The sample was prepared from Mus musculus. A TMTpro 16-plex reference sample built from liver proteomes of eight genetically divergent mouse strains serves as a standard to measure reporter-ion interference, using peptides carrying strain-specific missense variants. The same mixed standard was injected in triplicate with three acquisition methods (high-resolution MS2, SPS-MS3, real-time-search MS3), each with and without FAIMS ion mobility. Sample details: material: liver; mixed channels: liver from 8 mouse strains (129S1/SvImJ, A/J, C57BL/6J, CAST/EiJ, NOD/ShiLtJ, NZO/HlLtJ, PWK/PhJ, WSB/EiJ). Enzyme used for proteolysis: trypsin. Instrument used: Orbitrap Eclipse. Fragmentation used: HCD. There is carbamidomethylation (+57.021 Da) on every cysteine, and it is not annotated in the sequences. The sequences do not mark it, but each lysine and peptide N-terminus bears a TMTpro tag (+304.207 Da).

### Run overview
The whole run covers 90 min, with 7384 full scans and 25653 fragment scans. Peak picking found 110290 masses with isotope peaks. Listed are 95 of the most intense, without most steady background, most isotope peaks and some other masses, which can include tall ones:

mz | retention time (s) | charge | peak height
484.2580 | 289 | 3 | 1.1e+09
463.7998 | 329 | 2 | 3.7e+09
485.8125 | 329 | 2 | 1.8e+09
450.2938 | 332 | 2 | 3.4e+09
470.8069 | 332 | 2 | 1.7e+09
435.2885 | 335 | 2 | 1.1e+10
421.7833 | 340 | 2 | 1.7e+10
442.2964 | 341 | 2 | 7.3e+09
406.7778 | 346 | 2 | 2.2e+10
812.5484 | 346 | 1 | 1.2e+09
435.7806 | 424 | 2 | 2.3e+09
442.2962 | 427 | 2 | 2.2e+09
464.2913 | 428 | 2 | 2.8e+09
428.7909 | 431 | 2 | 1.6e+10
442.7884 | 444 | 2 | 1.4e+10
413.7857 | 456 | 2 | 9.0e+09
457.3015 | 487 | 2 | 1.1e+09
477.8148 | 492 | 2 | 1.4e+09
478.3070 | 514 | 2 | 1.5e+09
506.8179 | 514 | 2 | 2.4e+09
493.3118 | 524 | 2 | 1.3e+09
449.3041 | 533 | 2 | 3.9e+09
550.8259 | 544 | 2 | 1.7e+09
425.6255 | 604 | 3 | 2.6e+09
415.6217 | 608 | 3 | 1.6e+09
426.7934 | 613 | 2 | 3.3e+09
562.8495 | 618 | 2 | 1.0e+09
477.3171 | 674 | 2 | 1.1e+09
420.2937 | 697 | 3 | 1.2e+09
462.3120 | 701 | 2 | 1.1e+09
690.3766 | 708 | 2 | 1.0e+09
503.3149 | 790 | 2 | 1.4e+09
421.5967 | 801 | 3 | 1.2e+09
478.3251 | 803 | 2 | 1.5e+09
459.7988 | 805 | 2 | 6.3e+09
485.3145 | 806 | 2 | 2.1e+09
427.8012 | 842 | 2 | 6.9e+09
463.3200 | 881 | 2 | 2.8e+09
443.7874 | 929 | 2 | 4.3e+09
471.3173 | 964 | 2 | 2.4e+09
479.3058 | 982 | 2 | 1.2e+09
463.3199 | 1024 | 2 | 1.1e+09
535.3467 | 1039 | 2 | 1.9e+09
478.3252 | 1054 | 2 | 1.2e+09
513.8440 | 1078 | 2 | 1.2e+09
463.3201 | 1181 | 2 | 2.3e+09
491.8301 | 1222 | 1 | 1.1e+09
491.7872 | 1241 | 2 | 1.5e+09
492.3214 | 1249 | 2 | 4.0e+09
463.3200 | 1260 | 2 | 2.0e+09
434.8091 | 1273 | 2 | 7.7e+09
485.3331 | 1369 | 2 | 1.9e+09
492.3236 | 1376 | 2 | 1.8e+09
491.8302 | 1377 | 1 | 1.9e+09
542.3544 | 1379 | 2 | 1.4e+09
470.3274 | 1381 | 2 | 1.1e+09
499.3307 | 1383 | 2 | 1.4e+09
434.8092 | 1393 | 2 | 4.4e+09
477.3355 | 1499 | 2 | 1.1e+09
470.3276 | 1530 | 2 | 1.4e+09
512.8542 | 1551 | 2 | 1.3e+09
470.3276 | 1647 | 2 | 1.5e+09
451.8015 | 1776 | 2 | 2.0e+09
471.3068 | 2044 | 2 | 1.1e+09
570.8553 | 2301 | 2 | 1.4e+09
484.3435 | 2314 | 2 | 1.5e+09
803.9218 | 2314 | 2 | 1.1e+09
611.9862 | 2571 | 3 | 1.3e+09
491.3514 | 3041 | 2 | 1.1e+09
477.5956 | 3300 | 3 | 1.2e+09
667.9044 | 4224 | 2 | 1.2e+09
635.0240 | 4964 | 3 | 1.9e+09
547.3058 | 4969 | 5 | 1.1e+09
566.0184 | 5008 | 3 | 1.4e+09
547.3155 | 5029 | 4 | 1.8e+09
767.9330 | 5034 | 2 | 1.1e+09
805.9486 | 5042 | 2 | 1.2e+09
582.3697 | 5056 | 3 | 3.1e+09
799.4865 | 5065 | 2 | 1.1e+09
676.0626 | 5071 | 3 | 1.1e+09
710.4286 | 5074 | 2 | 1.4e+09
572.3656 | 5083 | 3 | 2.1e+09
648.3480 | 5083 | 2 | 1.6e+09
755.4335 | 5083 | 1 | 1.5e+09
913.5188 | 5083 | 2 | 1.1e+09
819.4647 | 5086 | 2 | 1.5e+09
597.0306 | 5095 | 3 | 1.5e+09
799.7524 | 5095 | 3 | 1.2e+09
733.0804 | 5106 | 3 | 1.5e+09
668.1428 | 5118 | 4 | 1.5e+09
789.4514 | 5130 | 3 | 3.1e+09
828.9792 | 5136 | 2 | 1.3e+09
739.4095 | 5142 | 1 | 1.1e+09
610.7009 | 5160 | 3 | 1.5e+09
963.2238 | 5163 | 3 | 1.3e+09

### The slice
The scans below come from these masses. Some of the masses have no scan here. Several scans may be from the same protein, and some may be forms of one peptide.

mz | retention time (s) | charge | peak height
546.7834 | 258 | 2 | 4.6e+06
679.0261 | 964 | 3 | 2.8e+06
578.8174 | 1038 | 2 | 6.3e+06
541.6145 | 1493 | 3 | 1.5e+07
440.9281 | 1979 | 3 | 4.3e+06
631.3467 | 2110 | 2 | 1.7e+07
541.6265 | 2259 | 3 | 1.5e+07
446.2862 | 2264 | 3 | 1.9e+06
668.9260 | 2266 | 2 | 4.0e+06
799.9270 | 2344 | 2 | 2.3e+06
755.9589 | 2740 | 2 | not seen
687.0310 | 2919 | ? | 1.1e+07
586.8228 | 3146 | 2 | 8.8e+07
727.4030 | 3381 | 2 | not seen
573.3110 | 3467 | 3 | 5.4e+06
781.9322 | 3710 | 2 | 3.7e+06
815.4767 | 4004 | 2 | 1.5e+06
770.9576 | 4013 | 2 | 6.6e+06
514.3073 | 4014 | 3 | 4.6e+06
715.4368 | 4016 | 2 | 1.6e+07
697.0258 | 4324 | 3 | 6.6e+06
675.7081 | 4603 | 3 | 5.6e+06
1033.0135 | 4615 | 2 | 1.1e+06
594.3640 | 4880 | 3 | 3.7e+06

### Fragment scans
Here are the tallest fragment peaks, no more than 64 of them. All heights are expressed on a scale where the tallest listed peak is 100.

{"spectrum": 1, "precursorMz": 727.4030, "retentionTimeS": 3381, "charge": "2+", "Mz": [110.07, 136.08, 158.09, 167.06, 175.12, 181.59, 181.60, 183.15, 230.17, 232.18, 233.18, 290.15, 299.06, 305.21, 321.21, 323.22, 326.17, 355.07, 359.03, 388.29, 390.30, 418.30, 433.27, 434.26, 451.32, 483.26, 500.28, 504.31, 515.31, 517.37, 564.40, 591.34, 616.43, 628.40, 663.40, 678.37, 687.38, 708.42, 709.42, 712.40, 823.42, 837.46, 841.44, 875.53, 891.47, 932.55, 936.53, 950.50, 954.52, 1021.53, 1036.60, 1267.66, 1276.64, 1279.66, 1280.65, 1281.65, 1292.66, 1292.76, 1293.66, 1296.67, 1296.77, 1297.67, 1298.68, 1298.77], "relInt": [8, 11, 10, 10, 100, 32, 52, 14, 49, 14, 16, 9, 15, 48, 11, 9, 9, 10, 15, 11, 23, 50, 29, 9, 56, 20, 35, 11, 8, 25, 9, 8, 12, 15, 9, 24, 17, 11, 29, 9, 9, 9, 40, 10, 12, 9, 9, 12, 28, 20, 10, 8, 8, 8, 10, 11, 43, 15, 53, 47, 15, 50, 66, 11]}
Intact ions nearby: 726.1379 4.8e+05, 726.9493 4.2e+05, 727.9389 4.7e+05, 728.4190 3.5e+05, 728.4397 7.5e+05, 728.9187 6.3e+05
Rank 1: QASSYIPLDR
Certainty: almost certain
Alternative assignments: none
Protein: Large ribosomal subunit protein mL62 (Mrpl58, Q8R035)
Marked peaks: 175.12 y1, 305.21 intact tag, 841.44 b5, 500.28 y4, 433.27 b1, 954.52 b6, 678.37 b4, 483.26 y4-NH3, 1021.53 y9, 950.50 y8, 504.31 b2, 136.08 imm(Y), 158.09 y1-NH3, 290.15 y2, 823.42 b5-H2O, 326.17 int. PLD, 591.34 b3

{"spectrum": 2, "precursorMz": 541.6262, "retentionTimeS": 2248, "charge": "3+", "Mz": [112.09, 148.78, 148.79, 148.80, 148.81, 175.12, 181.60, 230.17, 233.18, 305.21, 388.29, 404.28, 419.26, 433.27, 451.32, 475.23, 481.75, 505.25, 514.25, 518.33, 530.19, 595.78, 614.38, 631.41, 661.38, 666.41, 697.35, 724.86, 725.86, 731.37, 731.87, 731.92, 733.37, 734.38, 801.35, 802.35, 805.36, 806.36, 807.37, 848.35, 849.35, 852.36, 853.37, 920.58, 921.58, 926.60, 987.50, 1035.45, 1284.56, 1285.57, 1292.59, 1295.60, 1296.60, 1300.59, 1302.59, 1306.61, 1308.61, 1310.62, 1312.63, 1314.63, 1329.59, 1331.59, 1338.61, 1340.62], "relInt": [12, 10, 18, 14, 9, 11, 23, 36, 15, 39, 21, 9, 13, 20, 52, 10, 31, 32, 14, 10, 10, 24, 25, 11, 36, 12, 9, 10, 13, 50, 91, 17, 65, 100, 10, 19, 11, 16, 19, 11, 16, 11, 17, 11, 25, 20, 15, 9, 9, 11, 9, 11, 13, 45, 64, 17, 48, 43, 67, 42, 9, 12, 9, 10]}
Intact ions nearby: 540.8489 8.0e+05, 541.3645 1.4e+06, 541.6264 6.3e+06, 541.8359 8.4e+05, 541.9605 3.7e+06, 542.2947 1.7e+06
Rank 1: QIDNPDYK, carrying a sodium ion in place of a proton (+21.982 Da) at an undetermined site
Certainty: about even
Alternative assignments: none
Protein: Calreticulin (Calr, P14211), if the peptide is right
Marked peaks: 451.32 y1, 305.21 intact tag, 661.38 b3, 481.75 y5²⁺, 614.38 y2, 433.27 b1

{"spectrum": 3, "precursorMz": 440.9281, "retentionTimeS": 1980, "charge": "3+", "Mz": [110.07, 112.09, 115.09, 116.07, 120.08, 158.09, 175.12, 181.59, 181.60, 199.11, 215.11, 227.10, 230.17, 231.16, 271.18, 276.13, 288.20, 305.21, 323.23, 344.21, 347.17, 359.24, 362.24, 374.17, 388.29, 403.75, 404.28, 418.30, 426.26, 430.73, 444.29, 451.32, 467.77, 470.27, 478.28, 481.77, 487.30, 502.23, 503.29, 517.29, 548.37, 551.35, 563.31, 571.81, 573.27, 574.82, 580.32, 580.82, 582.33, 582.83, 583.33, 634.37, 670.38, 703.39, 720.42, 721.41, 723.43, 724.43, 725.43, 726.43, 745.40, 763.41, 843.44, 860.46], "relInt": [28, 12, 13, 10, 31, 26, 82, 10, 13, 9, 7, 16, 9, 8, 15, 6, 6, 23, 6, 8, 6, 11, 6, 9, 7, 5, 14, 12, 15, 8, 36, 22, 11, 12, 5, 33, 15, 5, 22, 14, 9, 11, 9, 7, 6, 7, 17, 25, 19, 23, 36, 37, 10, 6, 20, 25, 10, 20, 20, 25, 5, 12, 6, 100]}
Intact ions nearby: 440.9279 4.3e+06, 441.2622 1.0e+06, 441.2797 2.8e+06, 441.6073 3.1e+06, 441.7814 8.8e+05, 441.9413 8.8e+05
Rank 1: RPEFQALR
Certainty: almost certain
Alternative assignments: none
Protein: Aminoacylase-1 (Acy1, Q99JW2)
Marked peaks: 860.46 y7, 175.12 y1, 634.37 y5, 481.77 b5²⁺, 120.08 imm(F), 158.09 y1-NH3, 305.21 intact tag, 227.10 int. PE, 271.18 y2-NH3, 487.30 y4, 517.29 b6²⁺, 763.41 y6, 112.09 imm(R-NH3), 470.27 y4-NH3, 359.24 y3, 670.38 b3-NH3, 199.11 int. PE-CO, 374.17 int. PEF, 231.16 b1²⁺, 344.21 b3²⁺, 430.73 y7²⁺, 843.44 y7-NH3, 276.13 int. FQ, 347.17 int. FQA, 573.27 int. PEFQA, 288.20 y2, 502.23 int. PEFQ, 745.40 y6-H2O

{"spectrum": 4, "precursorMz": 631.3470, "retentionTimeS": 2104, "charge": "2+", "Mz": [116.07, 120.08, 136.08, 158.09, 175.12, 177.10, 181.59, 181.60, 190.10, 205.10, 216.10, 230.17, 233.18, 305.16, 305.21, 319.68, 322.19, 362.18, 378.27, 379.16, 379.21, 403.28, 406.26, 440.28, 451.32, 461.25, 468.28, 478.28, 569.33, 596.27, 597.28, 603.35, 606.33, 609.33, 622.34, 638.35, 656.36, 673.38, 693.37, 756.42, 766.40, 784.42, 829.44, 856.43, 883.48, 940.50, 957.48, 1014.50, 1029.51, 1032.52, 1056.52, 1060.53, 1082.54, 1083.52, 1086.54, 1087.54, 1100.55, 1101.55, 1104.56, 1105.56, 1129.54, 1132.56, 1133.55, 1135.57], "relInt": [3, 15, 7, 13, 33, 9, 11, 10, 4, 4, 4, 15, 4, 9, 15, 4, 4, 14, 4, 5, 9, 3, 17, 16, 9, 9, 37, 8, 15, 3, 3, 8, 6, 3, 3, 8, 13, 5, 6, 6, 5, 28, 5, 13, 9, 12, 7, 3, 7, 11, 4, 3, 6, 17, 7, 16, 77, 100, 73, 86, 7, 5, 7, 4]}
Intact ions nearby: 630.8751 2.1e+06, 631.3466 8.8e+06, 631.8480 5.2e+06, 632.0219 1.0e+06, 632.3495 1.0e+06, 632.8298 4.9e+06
Rank 1: TYSQVGFR
Certainty: almost certain
Alternative assignments: none
Protein: Mitochondrial ornithine transporter 1 (Slc25a15, Q9WVD5)
Marked peaks: 175.12 y1, 784.42 b4, 406.26 b1, 569.33 b2, 120.08 imm(F), 305.21 intact tag, 362.18 y3-NH3, 158.09 y1-NH3, 656.36 b3, 856.43 y7, 940.50 b6, 883.48 b5, 379.21 y3, 461.25 y4-NH3, 305.16 y2-NH3, 478.28 y4, 638.35 b3-H2O, 136.08 imm(Y), 756.42 a4, 693.37 y6, 606.33 y5, 766.40 b4-H2O, 379.16 int. YSQ, 322.19 y2, 378.27 a1, 622.34 precursor-H2O²⁺

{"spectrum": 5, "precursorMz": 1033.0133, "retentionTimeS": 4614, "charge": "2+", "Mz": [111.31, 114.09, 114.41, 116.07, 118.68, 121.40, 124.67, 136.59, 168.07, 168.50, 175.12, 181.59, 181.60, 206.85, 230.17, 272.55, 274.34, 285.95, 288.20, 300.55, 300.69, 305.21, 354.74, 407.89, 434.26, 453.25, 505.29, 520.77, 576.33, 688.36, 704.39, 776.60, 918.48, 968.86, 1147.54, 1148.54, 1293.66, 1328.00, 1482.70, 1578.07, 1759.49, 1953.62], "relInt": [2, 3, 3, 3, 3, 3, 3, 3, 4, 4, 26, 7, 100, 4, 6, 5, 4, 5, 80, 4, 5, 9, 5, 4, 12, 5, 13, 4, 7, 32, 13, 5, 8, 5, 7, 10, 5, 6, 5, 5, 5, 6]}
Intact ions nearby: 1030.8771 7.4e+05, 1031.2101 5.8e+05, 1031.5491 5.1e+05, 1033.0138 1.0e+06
Rank 1: EAAQVDMVNDGVEDLR
Certainty: almost certain
Alternative assignments: none
Protein: Glutathione S-transferase P 2 (Gstp2, P46425)
Marked peaks: 288.20 y2, 688.36 y6, 175.12 y1, 704.39 b4, 505.29 b2, 434.26 b1, 305.21 intact tag, 918.48 b6, 1147.54 y10, 576.33 b3

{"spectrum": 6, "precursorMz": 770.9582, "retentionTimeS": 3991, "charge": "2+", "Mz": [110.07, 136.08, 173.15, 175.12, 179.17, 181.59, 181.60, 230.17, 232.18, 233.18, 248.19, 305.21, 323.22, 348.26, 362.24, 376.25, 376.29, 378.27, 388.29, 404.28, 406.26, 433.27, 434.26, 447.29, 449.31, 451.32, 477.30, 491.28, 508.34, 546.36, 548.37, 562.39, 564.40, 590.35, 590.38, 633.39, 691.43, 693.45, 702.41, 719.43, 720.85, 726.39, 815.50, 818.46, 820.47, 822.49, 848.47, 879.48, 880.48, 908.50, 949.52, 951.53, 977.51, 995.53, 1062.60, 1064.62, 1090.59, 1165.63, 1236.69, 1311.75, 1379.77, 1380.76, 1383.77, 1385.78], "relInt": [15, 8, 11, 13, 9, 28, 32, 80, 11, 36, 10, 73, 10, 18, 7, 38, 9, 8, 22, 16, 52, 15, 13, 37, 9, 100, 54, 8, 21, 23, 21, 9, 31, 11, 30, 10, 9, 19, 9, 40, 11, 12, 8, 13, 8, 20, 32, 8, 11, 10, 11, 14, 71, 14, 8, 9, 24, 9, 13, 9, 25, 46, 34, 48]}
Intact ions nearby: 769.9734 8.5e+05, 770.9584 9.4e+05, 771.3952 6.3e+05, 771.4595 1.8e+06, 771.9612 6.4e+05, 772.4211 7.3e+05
Rank 1: TALEEEIK
Certainty: almost certain
Alternative assignments: none
Protein: Ras GTPase-activating-like protein IQGAP2 (Iqgap2, Q3UQ44)
Marked peaks: 451.32 y1, 305.21 intact tag, 977.51 b6, 477.30 b2, 406.26 b1, 719.43 b4, 848.47 b5, 564.40 y2, 590.38 b3, 1090.59 b7, 822.49 y4, 693.45 y3, 951.53 y5, 949.52 a6, 1064.62 y6, 562.39 a3, 691.43 a4, 449.31 a2, 1062.60 a7, 378.27 a1, 820.47 a5

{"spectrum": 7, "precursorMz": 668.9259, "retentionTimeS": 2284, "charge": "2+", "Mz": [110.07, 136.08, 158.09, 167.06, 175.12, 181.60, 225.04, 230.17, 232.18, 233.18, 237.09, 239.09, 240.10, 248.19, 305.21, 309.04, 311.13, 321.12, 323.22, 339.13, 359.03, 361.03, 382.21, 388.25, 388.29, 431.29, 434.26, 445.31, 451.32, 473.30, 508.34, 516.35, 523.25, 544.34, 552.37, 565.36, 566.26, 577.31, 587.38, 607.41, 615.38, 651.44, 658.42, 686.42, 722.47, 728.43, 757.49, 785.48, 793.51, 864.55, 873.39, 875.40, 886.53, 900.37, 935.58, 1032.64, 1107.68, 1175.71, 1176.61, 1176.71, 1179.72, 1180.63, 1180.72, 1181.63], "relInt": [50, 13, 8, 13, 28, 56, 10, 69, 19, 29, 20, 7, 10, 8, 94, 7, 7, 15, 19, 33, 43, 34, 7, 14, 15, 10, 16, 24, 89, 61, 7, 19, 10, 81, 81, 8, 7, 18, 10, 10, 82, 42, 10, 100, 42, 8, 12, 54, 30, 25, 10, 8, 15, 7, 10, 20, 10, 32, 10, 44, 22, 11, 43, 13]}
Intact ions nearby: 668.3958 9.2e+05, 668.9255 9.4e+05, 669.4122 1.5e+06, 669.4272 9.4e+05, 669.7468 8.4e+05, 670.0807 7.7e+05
Rank 1: PAAAAVTK
Certainty: almost certain
Alternative assignments: none
Protein: Histone H1.2 (H1-2, P15864)
Marked peaks: 686.42 b5, 305.21 intact tag, 451.32 y1, 615.38 b4, 544.34 b3, 552.37 y2, 473.30 b2, 785.48 b6, 722.47 y4, 651.44 y3, 793.51 y5, 864.55 y6, 445.31 a2, 516.35 a3, 886.53 b7, 388.25 y5-H2O²⁺, 757.49 a6, 658.42 a5, 587.38 a4, 935.58 y7

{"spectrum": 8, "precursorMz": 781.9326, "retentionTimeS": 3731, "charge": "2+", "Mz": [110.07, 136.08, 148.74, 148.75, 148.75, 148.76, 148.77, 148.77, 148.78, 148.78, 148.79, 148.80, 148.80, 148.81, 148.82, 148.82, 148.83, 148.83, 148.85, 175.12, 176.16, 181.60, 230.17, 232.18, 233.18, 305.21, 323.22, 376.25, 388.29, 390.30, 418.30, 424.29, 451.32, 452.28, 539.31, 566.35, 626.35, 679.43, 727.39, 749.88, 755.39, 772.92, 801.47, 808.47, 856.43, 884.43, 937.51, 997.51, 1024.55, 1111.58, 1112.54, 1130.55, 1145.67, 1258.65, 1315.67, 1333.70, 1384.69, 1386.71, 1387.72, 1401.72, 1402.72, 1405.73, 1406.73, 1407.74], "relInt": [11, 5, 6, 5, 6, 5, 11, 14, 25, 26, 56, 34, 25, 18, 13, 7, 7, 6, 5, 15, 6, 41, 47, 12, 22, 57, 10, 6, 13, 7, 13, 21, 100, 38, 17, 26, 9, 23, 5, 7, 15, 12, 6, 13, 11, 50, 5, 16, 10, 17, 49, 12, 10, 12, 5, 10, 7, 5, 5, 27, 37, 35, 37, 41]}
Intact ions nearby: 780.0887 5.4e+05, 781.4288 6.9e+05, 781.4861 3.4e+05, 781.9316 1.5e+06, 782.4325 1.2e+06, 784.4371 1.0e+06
Rank 1: FSSEELDK
Certainty: almost certain
Alternative assignments: none
Protein: Alpha-2-macroglobulin receptor-associated protein (Lrpap1, P55302)
Marked peaks: 451.32 y1, 305.21 intact tag, 884.43 b5, 1112.54 b7, 452.28 b1, 566.35 y2, 679.43 y3, 424.29 a1, 539.31 b2, 1111.58 y7, 997.51 b6, 755.39 b4, 808.47 y4, 772.92 precursor-H2O²⁺, 856.43 a5, 1024.55 y6, 626.35 b3, 937.51 y5, 727.39 a4

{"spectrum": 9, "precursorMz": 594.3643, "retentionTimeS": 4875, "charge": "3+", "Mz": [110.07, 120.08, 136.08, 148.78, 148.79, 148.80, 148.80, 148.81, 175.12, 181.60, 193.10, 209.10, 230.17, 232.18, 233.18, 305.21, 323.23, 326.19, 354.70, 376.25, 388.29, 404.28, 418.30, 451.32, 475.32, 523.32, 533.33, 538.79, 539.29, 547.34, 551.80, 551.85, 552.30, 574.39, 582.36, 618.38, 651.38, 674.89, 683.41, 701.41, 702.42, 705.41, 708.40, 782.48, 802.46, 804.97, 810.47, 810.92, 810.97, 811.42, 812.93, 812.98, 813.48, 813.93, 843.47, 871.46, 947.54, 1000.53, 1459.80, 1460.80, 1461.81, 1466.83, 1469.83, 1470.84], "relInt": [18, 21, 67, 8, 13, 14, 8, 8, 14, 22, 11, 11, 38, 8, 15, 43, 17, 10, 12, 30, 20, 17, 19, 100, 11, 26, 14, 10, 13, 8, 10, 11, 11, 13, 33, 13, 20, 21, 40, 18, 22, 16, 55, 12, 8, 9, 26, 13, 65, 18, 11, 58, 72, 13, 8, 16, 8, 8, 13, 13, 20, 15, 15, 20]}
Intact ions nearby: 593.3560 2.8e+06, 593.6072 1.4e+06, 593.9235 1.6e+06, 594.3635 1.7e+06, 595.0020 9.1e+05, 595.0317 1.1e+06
Rank 1: LEASIENLRK
Certainty: highly likely
Alternative assignments: none
Protein: Ras GTPase-activating-like protein IQGAP2 (Iqgap2, Q3UQ44)
Marked peaks: 451.32 y1, 305.21 intact tag, 582.36 y7²⁺, 418.30 b1, 705.41 b4, 618.38 b3, 947.54 b6, 547.34 b2

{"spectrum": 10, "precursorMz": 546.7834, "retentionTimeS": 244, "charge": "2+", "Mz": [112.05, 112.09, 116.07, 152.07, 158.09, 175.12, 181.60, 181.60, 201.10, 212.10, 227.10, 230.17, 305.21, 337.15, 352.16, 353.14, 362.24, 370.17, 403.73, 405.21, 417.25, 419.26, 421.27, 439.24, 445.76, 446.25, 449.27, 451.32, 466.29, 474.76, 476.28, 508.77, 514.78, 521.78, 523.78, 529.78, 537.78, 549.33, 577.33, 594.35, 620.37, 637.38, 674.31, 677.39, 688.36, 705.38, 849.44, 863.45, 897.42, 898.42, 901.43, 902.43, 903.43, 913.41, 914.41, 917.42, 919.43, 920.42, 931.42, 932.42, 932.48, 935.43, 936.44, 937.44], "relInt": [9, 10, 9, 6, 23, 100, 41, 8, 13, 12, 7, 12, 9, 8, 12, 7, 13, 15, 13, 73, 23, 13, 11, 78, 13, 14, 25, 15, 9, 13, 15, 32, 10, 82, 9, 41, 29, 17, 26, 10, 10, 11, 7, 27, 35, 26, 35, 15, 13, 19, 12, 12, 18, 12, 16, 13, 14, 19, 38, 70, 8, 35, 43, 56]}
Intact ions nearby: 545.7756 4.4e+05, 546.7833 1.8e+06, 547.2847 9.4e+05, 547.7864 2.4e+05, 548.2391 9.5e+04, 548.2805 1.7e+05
Rank 1: unknown

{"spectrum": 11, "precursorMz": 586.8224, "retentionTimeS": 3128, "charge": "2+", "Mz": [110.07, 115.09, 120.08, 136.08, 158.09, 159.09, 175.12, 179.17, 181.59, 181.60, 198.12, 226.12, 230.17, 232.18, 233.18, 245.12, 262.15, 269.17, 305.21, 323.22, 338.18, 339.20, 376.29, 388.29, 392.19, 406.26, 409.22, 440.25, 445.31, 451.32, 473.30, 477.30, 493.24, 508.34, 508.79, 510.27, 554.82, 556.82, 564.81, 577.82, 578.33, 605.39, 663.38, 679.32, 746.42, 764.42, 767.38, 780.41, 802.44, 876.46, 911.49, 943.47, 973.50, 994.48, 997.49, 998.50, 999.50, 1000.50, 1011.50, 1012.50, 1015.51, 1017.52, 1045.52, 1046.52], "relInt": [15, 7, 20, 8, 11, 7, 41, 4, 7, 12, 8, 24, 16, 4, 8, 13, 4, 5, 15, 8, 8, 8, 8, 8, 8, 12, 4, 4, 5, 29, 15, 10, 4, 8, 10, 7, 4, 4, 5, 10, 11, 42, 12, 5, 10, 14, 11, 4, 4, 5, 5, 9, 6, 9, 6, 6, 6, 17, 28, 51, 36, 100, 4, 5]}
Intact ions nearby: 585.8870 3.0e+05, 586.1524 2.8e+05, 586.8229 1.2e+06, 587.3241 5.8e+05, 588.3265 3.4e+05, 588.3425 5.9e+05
Rank 1: TAWTFSR
Certainty: almost certain
Alternative assignments: none
Protein: Lactoylglutathione lyase (Glo1, Q9CPU0)
Marked peaks: 175.12 y1, 120.08 imm(F), 305.21 intact tag, 764.42 b4, 245.12 y2-NH3, 663.38 b3, 406.26 b1, 158.09 y1-NH3, 767.38 y6, 577.82 precursor-H2O²⁺, 746.42 b4-H2O, 477.30 b2, 392.19 y3-NH3, 159.09 imm(W), 510.27 y4, 911.49 b5, 679.32 y5-NH3, 493.24 y4-NH3, 409.22 y3, 262.15 y2

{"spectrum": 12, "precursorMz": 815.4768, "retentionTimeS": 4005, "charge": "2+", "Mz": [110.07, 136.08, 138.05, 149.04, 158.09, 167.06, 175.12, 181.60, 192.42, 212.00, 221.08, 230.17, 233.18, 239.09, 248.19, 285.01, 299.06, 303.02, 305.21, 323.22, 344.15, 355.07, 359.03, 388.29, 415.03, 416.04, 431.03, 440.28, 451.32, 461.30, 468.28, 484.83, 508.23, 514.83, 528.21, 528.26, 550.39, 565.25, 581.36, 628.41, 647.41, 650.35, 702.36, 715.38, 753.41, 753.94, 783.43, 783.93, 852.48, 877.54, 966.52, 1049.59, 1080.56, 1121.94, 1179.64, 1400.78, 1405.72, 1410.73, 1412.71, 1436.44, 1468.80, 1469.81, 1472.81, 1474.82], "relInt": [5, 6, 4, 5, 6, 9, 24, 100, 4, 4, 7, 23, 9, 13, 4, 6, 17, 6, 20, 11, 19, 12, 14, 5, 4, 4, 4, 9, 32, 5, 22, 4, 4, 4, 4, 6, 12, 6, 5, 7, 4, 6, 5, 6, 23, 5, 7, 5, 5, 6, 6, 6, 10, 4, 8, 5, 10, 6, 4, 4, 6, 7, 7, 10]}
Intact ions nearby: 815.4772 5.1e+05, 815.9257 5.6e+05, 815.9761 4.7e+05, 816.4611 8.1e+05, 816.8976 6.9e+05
Rank 1: YLGDVNNVK
Certainty: almost certain
Alternative assignments: none
Protein: Ectonucleotide pyrophosphatase/phosphodiesterase family member 1 (Enpp1, P06802)
Marked peaks: 451.32 y1, 753.41 b4, 468.28 b1, 305.21 intact tag, 550.39 y2, 1080.56 b7, 440.28 a1, 1179.64 b8, 136.08 imm(Y), 877.54 y5, 1049.59 y7, 966.52 b6, 581.36 b2, 852.48 b5, 647.41 y3-NH3

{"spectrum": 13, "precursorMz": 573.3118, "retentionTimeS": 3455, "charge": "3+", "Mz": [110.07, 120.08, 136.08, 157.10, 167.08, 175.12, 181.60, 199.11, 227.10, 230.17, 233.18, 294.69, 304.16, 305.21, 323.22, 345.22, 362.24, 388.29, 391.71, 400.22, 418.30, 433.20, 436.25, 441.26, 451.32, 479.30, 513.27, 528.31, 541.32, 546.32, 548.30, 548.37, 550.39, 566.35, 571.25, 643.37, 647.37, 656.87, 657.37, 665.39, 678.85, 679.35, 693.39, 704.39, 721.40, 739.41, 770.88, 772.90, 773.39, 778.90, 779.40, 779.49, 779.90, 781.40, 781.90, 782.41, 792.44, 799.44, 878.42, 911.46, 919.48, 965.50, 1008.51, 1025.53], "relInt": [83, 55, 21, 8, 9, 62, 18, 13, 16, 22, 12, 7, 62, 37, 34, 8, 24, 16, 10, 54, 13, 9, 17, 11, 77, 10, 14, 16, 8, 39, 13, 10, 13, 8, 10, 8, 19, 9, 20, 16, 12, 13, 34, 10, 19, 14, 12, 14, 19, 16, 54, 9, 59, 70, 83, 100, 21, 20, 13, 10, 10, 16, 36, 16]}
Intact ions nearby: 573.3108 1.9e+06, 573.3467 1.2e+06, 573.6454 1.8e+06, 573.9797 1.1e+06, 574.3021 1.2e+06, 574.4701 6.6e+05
Rank 1: GPSFPEPLREER
Certainty: almost certain
Alternative assignments: none
Protein: Uroporphyrinogen decarboxylase (Urod, P70697)
Marked peaks: 782.41 y6-NH3, 304.16 y2, 175.12 y1, 120.08 imm(F), 400.22 y6²⁺, 546.32 b3, 305.21 intact tag, 1008.51 y8-NH3, 693.39 b4, 362.24 b1, 799.44 y6, 528.31 b3-H2O, 1025.53 y8, 665.39 a4, 513.27 y8²⁺, 679.35 y11²⁺ M+1, 678.85 y11²⁺, 391.71 y6-NH3²⁺, 919.48 b6, 911.46 y7-NH3, 433.20 y3, 643.37 b9²⁺

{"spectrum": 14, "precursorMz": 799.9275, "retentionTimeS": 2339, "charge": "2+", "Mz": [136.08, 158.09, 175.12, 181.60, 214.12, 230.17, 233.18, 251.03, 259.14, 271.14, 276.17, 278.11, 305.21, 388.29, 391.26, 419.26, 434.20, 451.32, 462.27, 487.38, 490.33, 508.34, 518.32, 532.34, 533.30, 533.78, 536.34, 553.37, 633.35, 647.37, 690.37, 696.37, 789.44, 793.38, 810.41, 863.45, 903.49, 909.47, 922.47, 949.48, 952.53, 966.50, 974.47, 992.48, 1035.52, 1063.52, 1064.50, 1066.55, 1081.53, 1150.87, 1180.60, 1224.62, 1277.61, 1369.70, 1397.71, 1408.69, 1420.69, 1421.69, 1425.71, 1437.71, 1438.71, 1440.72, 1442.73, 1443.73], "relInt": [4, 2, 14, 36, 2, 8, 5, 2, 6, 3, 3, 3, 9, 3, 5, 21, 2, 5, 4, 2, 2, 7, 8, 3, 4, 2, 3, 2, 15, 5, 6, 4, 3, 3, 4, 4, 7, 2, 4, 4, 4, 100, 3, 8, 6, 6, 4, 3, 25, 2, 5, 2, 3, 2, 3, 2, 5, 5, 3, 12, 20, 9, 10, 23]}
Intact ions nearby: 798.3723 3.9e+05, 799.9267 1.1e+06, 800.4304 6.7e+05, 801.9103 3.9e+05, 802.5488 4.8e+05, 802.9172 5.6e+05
Rank 1: unknown

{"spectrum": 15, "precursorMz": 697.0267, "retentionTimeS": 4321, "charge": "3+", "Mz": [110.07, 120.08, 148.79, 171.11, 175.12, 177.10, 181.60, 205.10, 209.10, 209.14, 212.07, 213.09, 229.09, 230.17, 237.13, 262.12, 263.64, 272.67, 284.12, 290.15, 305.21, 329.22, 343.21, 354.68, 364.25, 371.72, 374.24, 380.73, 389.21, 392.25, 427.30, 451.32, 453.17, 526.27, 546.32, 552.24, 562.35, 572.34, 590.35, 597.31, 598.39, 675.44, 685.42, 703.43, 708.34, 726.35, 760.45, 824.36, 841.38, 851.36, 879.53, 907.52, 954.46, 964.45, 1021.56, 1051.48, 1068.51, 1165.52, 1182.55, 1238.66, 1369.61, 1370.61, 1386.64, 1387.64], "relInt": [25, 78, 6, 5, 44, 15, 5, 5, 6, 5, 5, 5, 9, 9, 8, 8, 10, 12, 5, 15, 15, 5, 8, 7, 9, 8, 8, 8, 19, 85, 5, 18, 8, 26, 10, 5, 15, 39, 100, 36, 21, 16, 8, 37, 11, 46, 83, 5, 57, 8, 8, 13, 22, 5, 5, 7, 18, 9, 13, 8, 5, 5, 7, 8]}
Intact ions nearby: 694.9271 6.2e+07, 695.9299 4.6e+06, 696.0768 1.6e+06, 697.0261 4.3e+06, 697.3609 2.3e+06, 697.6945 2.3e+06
Rank 1: SPTIGFNNLDEAHVDR
Certainty: almost certain
Alternative assignments: none
Protein: Ras GTPase-activating-like protein IQGAP2 (Iqgap2, Q3UQ44)
Marked peaks: 590.35 b3, 392.25 b1, 760.45 b5, 120.08 imm(F), 841.38 y7, 726.35 y6, 175.12 y1, 572.34 b3-H2O, 703.43 b4, 597.31 y5, 526.27 y4, 110.07 imm(H), 954.46 y8, 389.21 y3, 1068.51 y9, 675.44 a4, 177.10 int. GF-CO, 290.15 y2, 562.35 a3, 305.21 intact tag, 1182.55 y10, 907.52 b6, 708.34 y6-H2O, 263.64 y4²⁺, 1165.52 y10-NH3, 364.25 a1, 229.09 int. NN, 1387.64 y12 M+1, 262.12 int. FN, 685.42 b4-H2O, 879.53 a6, 453.17 int. DEAH, 237.13 int. HV, 1051.48 y9-NH3, 1386.64 y12, 354.68 y6-H2O²⁺, 209.10 int. AH, 1021.56 b7, 209.14 int. HV-CO, 205.10 int. GF, 171.11 int. IG, 1370.61 y12-NH3 M+1, 1369.61 y12-NH3, 824.36 y7-NH3

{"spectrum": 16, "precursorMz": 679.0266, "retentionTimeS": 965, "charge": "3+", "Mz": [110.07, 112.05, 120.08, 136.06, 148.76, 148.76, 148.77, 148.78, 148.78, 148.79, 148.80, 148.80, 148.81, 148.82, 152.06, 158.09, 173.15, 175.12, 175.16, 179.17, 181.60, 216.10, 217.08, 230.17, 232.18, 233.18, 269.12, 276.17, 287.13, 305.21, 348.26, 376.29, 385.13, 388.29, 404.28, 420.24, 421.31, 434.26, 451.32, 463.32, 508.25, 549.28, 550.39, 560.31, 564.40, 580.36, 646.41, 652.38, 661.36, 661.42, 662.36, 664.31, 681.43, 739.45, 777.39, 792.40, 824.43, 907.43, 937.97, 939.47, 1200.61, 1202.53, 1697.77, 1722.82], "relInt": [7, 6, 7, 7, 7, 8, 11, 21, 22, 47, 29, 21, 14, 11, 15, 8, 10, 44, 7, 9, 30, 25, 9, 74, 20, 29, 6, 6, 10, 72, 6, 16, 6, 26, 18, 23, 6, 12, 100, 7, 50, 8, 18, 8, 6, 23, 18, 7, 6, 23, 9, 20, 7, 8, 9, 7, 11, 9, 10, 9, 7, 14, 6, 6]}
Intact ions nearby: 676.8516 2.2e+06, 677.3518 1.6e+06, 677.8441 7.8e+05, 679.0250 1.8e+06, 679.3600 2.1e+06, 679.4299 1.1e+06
Rank 1: DEDKDEDEK
Certainty: almost certain
Alternative assignments: none
Protein: Ubiquitin-protein ligase E3A (Ube3a, O08759)
Marked peaks: 451.32 y1, 305.21 intact tag, 580.36 y2, 420.24 b1, 664.31 b3, 824.43 y4, 549.28 b2

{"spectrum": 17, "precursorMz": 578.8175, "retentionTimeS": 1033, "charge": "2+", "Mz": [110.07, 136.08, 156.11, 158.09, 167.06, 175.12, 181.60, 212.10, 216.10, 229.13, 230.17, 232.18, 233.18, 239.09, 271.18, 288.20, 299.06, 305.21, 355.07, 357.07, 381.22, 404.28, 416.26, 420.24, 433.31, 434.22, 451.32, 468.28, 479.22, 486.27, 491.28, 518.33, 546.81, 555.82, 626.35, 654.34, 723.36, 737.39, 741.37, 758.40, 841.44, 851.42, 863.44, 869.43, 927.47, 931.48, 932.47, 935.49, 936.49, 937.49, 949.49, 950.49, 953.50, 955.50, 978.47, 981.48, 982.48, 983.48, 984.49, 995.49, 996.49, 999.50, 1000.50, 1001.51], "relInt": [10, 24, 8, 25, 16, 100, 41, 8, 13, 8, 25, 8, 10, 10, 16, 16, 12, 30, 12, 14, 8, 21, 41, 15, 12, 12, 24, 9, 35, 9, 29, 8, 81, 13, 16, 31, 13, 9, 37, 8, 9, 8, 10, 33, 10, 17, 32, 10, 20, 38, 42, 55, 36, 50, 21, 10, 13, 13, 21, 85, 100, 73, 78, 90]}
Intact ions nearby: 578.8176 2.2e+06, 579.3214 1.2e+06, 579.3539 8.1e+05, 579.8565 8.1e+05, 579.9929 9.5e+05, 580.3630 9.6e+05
Rank 1: YSADQIR
Certainty: highly likely
Alternative assignments: none
Protein: Ubiquitin-protein ligase E3A (Ube3a, O08759)
Marked peaks: 175.12 y1, 416.26 y3, 741.37 b4, 869.43 b5, 305.21 intact tag, 158.09 y1-NH3, 136.08 imm(Y), 626.35 b3, 271.18 y2-NH3, 288.20 y2, 723.36 b4-H2O, 841.44 a5, 468.28 b1, 851.42 b5-H2O

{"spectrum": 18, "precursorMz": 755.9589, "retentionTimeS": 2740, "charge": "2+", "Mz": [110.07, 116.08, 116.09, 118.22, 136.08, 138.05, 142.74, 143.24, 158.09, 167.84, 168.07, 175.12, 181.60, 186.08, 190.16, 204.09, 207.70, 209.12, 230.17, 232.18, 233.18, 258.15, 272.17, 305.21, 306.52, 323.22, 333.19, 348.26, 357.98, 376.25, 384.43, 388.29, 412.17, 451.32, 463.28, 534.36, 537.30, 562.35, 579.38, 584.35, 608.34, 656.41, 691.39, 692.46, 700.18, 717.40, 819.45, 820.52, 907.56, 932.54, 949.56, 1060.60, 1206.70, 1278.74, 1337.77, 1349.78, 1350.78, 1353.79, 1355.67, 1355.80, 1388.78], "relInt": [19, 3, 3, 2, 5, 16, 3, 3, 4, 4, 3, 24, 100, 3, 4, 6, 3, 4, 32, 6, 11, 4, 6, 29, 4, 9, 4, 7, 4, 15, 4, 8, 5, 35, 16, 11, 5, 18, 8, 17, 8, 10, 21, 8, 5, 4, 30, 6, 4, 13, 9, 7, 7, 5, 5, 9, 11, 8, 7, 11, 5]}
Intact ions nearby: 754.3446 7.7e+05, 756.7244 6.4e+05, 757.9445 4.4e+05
Rank 1: ASVEQLQK
Certainty: almost certain
Alternative assignments: none
Protein: Peptide-N(4)-(N-acetyl-beta-glucosaminyl)asparagine amidase (Ngly1, Q9JI78)
Marked peaks: 451.32 y1, 819.45 b5, 305.21 intact tag, 691.39 b4, 562.35 b3, 463.28 b2, 376.25 b1, 932.54 b6, 534.36 a3, 949.56 y5, 579.38 y2, 692.46 y3, 1060.60 b7, 348.26 a1, 820.52 y4

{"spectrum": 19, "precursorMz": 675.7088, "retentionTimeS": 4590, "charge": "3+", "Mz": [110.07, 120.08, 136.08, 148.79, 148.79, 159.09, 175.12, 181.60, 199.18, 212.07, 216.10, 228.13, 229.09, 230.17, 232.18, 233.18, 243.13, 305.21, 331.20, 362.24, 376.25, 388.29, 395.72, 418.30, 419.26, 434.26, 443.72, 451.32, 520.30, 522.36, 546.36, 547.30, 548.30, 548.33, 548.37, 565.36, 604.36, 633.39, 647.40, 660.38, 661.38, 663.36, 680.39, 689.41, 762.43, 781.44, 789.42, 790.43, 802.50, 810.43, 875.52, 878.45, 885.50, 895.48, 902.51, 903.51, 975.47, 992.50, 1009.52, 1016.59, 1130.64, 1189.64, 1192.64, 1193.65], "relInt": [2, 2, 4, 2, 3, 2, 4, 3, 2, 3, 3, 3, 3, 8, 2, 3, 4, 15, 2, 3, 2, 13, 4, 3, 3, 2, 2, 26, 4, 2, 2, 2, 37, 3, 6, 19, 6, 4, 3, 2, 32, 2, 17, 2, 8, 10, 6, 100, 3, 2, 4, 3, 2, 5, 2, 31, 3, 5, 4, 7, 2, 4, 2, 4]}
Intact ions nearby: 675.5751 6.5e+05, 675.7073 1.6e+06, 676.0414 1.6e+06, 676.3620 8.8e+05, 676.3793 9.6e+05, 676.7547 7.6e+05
Rank 1: GGEIEILNNTDNK
Certainty: almost certain
Alternative assignments: none
Protein: Ras GTPase-activating-like protein IQGAP2 (Iqgap2, Q3UQ44)
Marked peaks: 790.43 b5, 548.30 b3, 661.38 b4, 903.51 b6, 451.32 y1, 565.36 y2, 680.39 y3, 305.21 intact tag, 781.44 y4, 762.43 a5, 1016.59 b7, 992.50 y6-NH3, 895.48 y5, 875.52 a6, 1009.52 y6, 633.39 a4, 520.30 a3, 243.13 int. EI, 419.26 b2, 878.45 y5-NH3, 228.13 int. LN, 229.09 int. NN, 362.24 b1, 548.33 y2-NH3, 216.10 int. NT, 1130.64 b8, 663.36 y3-NH3, 885.50 b6-H2O

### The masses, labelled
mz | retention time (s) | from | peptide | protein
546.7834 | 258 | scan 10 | unknown | -
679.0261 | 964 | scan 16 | DEDKDEDEK | Ube3a
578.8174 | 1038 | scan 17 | YSADQIR | Ube3a
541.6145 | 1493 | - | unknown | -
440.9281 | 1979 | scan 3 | RPEFQALR | Acy1
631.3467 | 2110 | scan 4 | TYSQVGFR | Slc25a15
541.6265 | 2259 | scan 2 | QIDNPDYK with a sodium ion in place of a proton (+21.982 Da); the site is not settled (only a guess) | Calr, if the peptide is right
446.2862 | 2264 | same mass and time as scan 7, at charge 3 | PAAAAVTK | H1-2
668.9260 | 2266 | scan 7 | PAAAAVTK | H1-2
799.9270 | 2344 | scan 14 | unknown | -
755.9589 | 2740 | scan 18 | ASVEQLQK | Ngly1
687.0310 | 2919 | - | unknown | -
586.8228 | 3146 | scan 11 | TAWTFSR | Glo1
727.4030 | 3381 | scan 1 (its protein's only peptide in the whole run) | QASSYIPLDR | Mrpl58 (rests on one peptide)
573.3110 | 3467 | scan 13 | GPSFPEPLREER | Urod
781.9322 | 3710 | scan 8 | FSSEELDK | Lrpap1
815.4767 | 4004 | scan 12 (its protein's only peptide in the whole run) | YLGDVNNVK | Enpp1 (rests on one peptide)
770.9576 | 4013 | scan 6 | TALEEEIK | Iqgap2
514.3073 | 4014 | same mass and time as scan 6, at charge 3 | TALEEEIK | Iqgap2
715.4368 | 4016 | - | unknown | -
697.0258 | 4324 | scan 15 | SPTIGFNNLDEAHVDR | Iqgap2
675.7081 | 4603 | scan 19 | GGEIEILNNTDNK | Iqgap2
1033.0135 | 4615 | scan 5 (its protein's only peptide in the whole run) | EAAQVDMVNDGVEDLR | Gstp2 (rests on one peptide)
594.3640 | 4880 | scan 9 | LEASIENLRK | Iqgap2

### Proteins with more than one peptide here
- Scans 6, 9, 15 and 19: 4 peptides of Ras GTPase-activating-like protein IQGAP2 (Iqgap2, Q3UQ44). These scans cover residues 396-411, 857-869, 941-948 and 1044-1053 of its 1575 residues.
- Scans 16 and 17: 2 peptides of Ubiquitin-protein ligase E3A (Ube3a, O08759). These scans cover residues 180-188 and 326-332 of its 870 residues.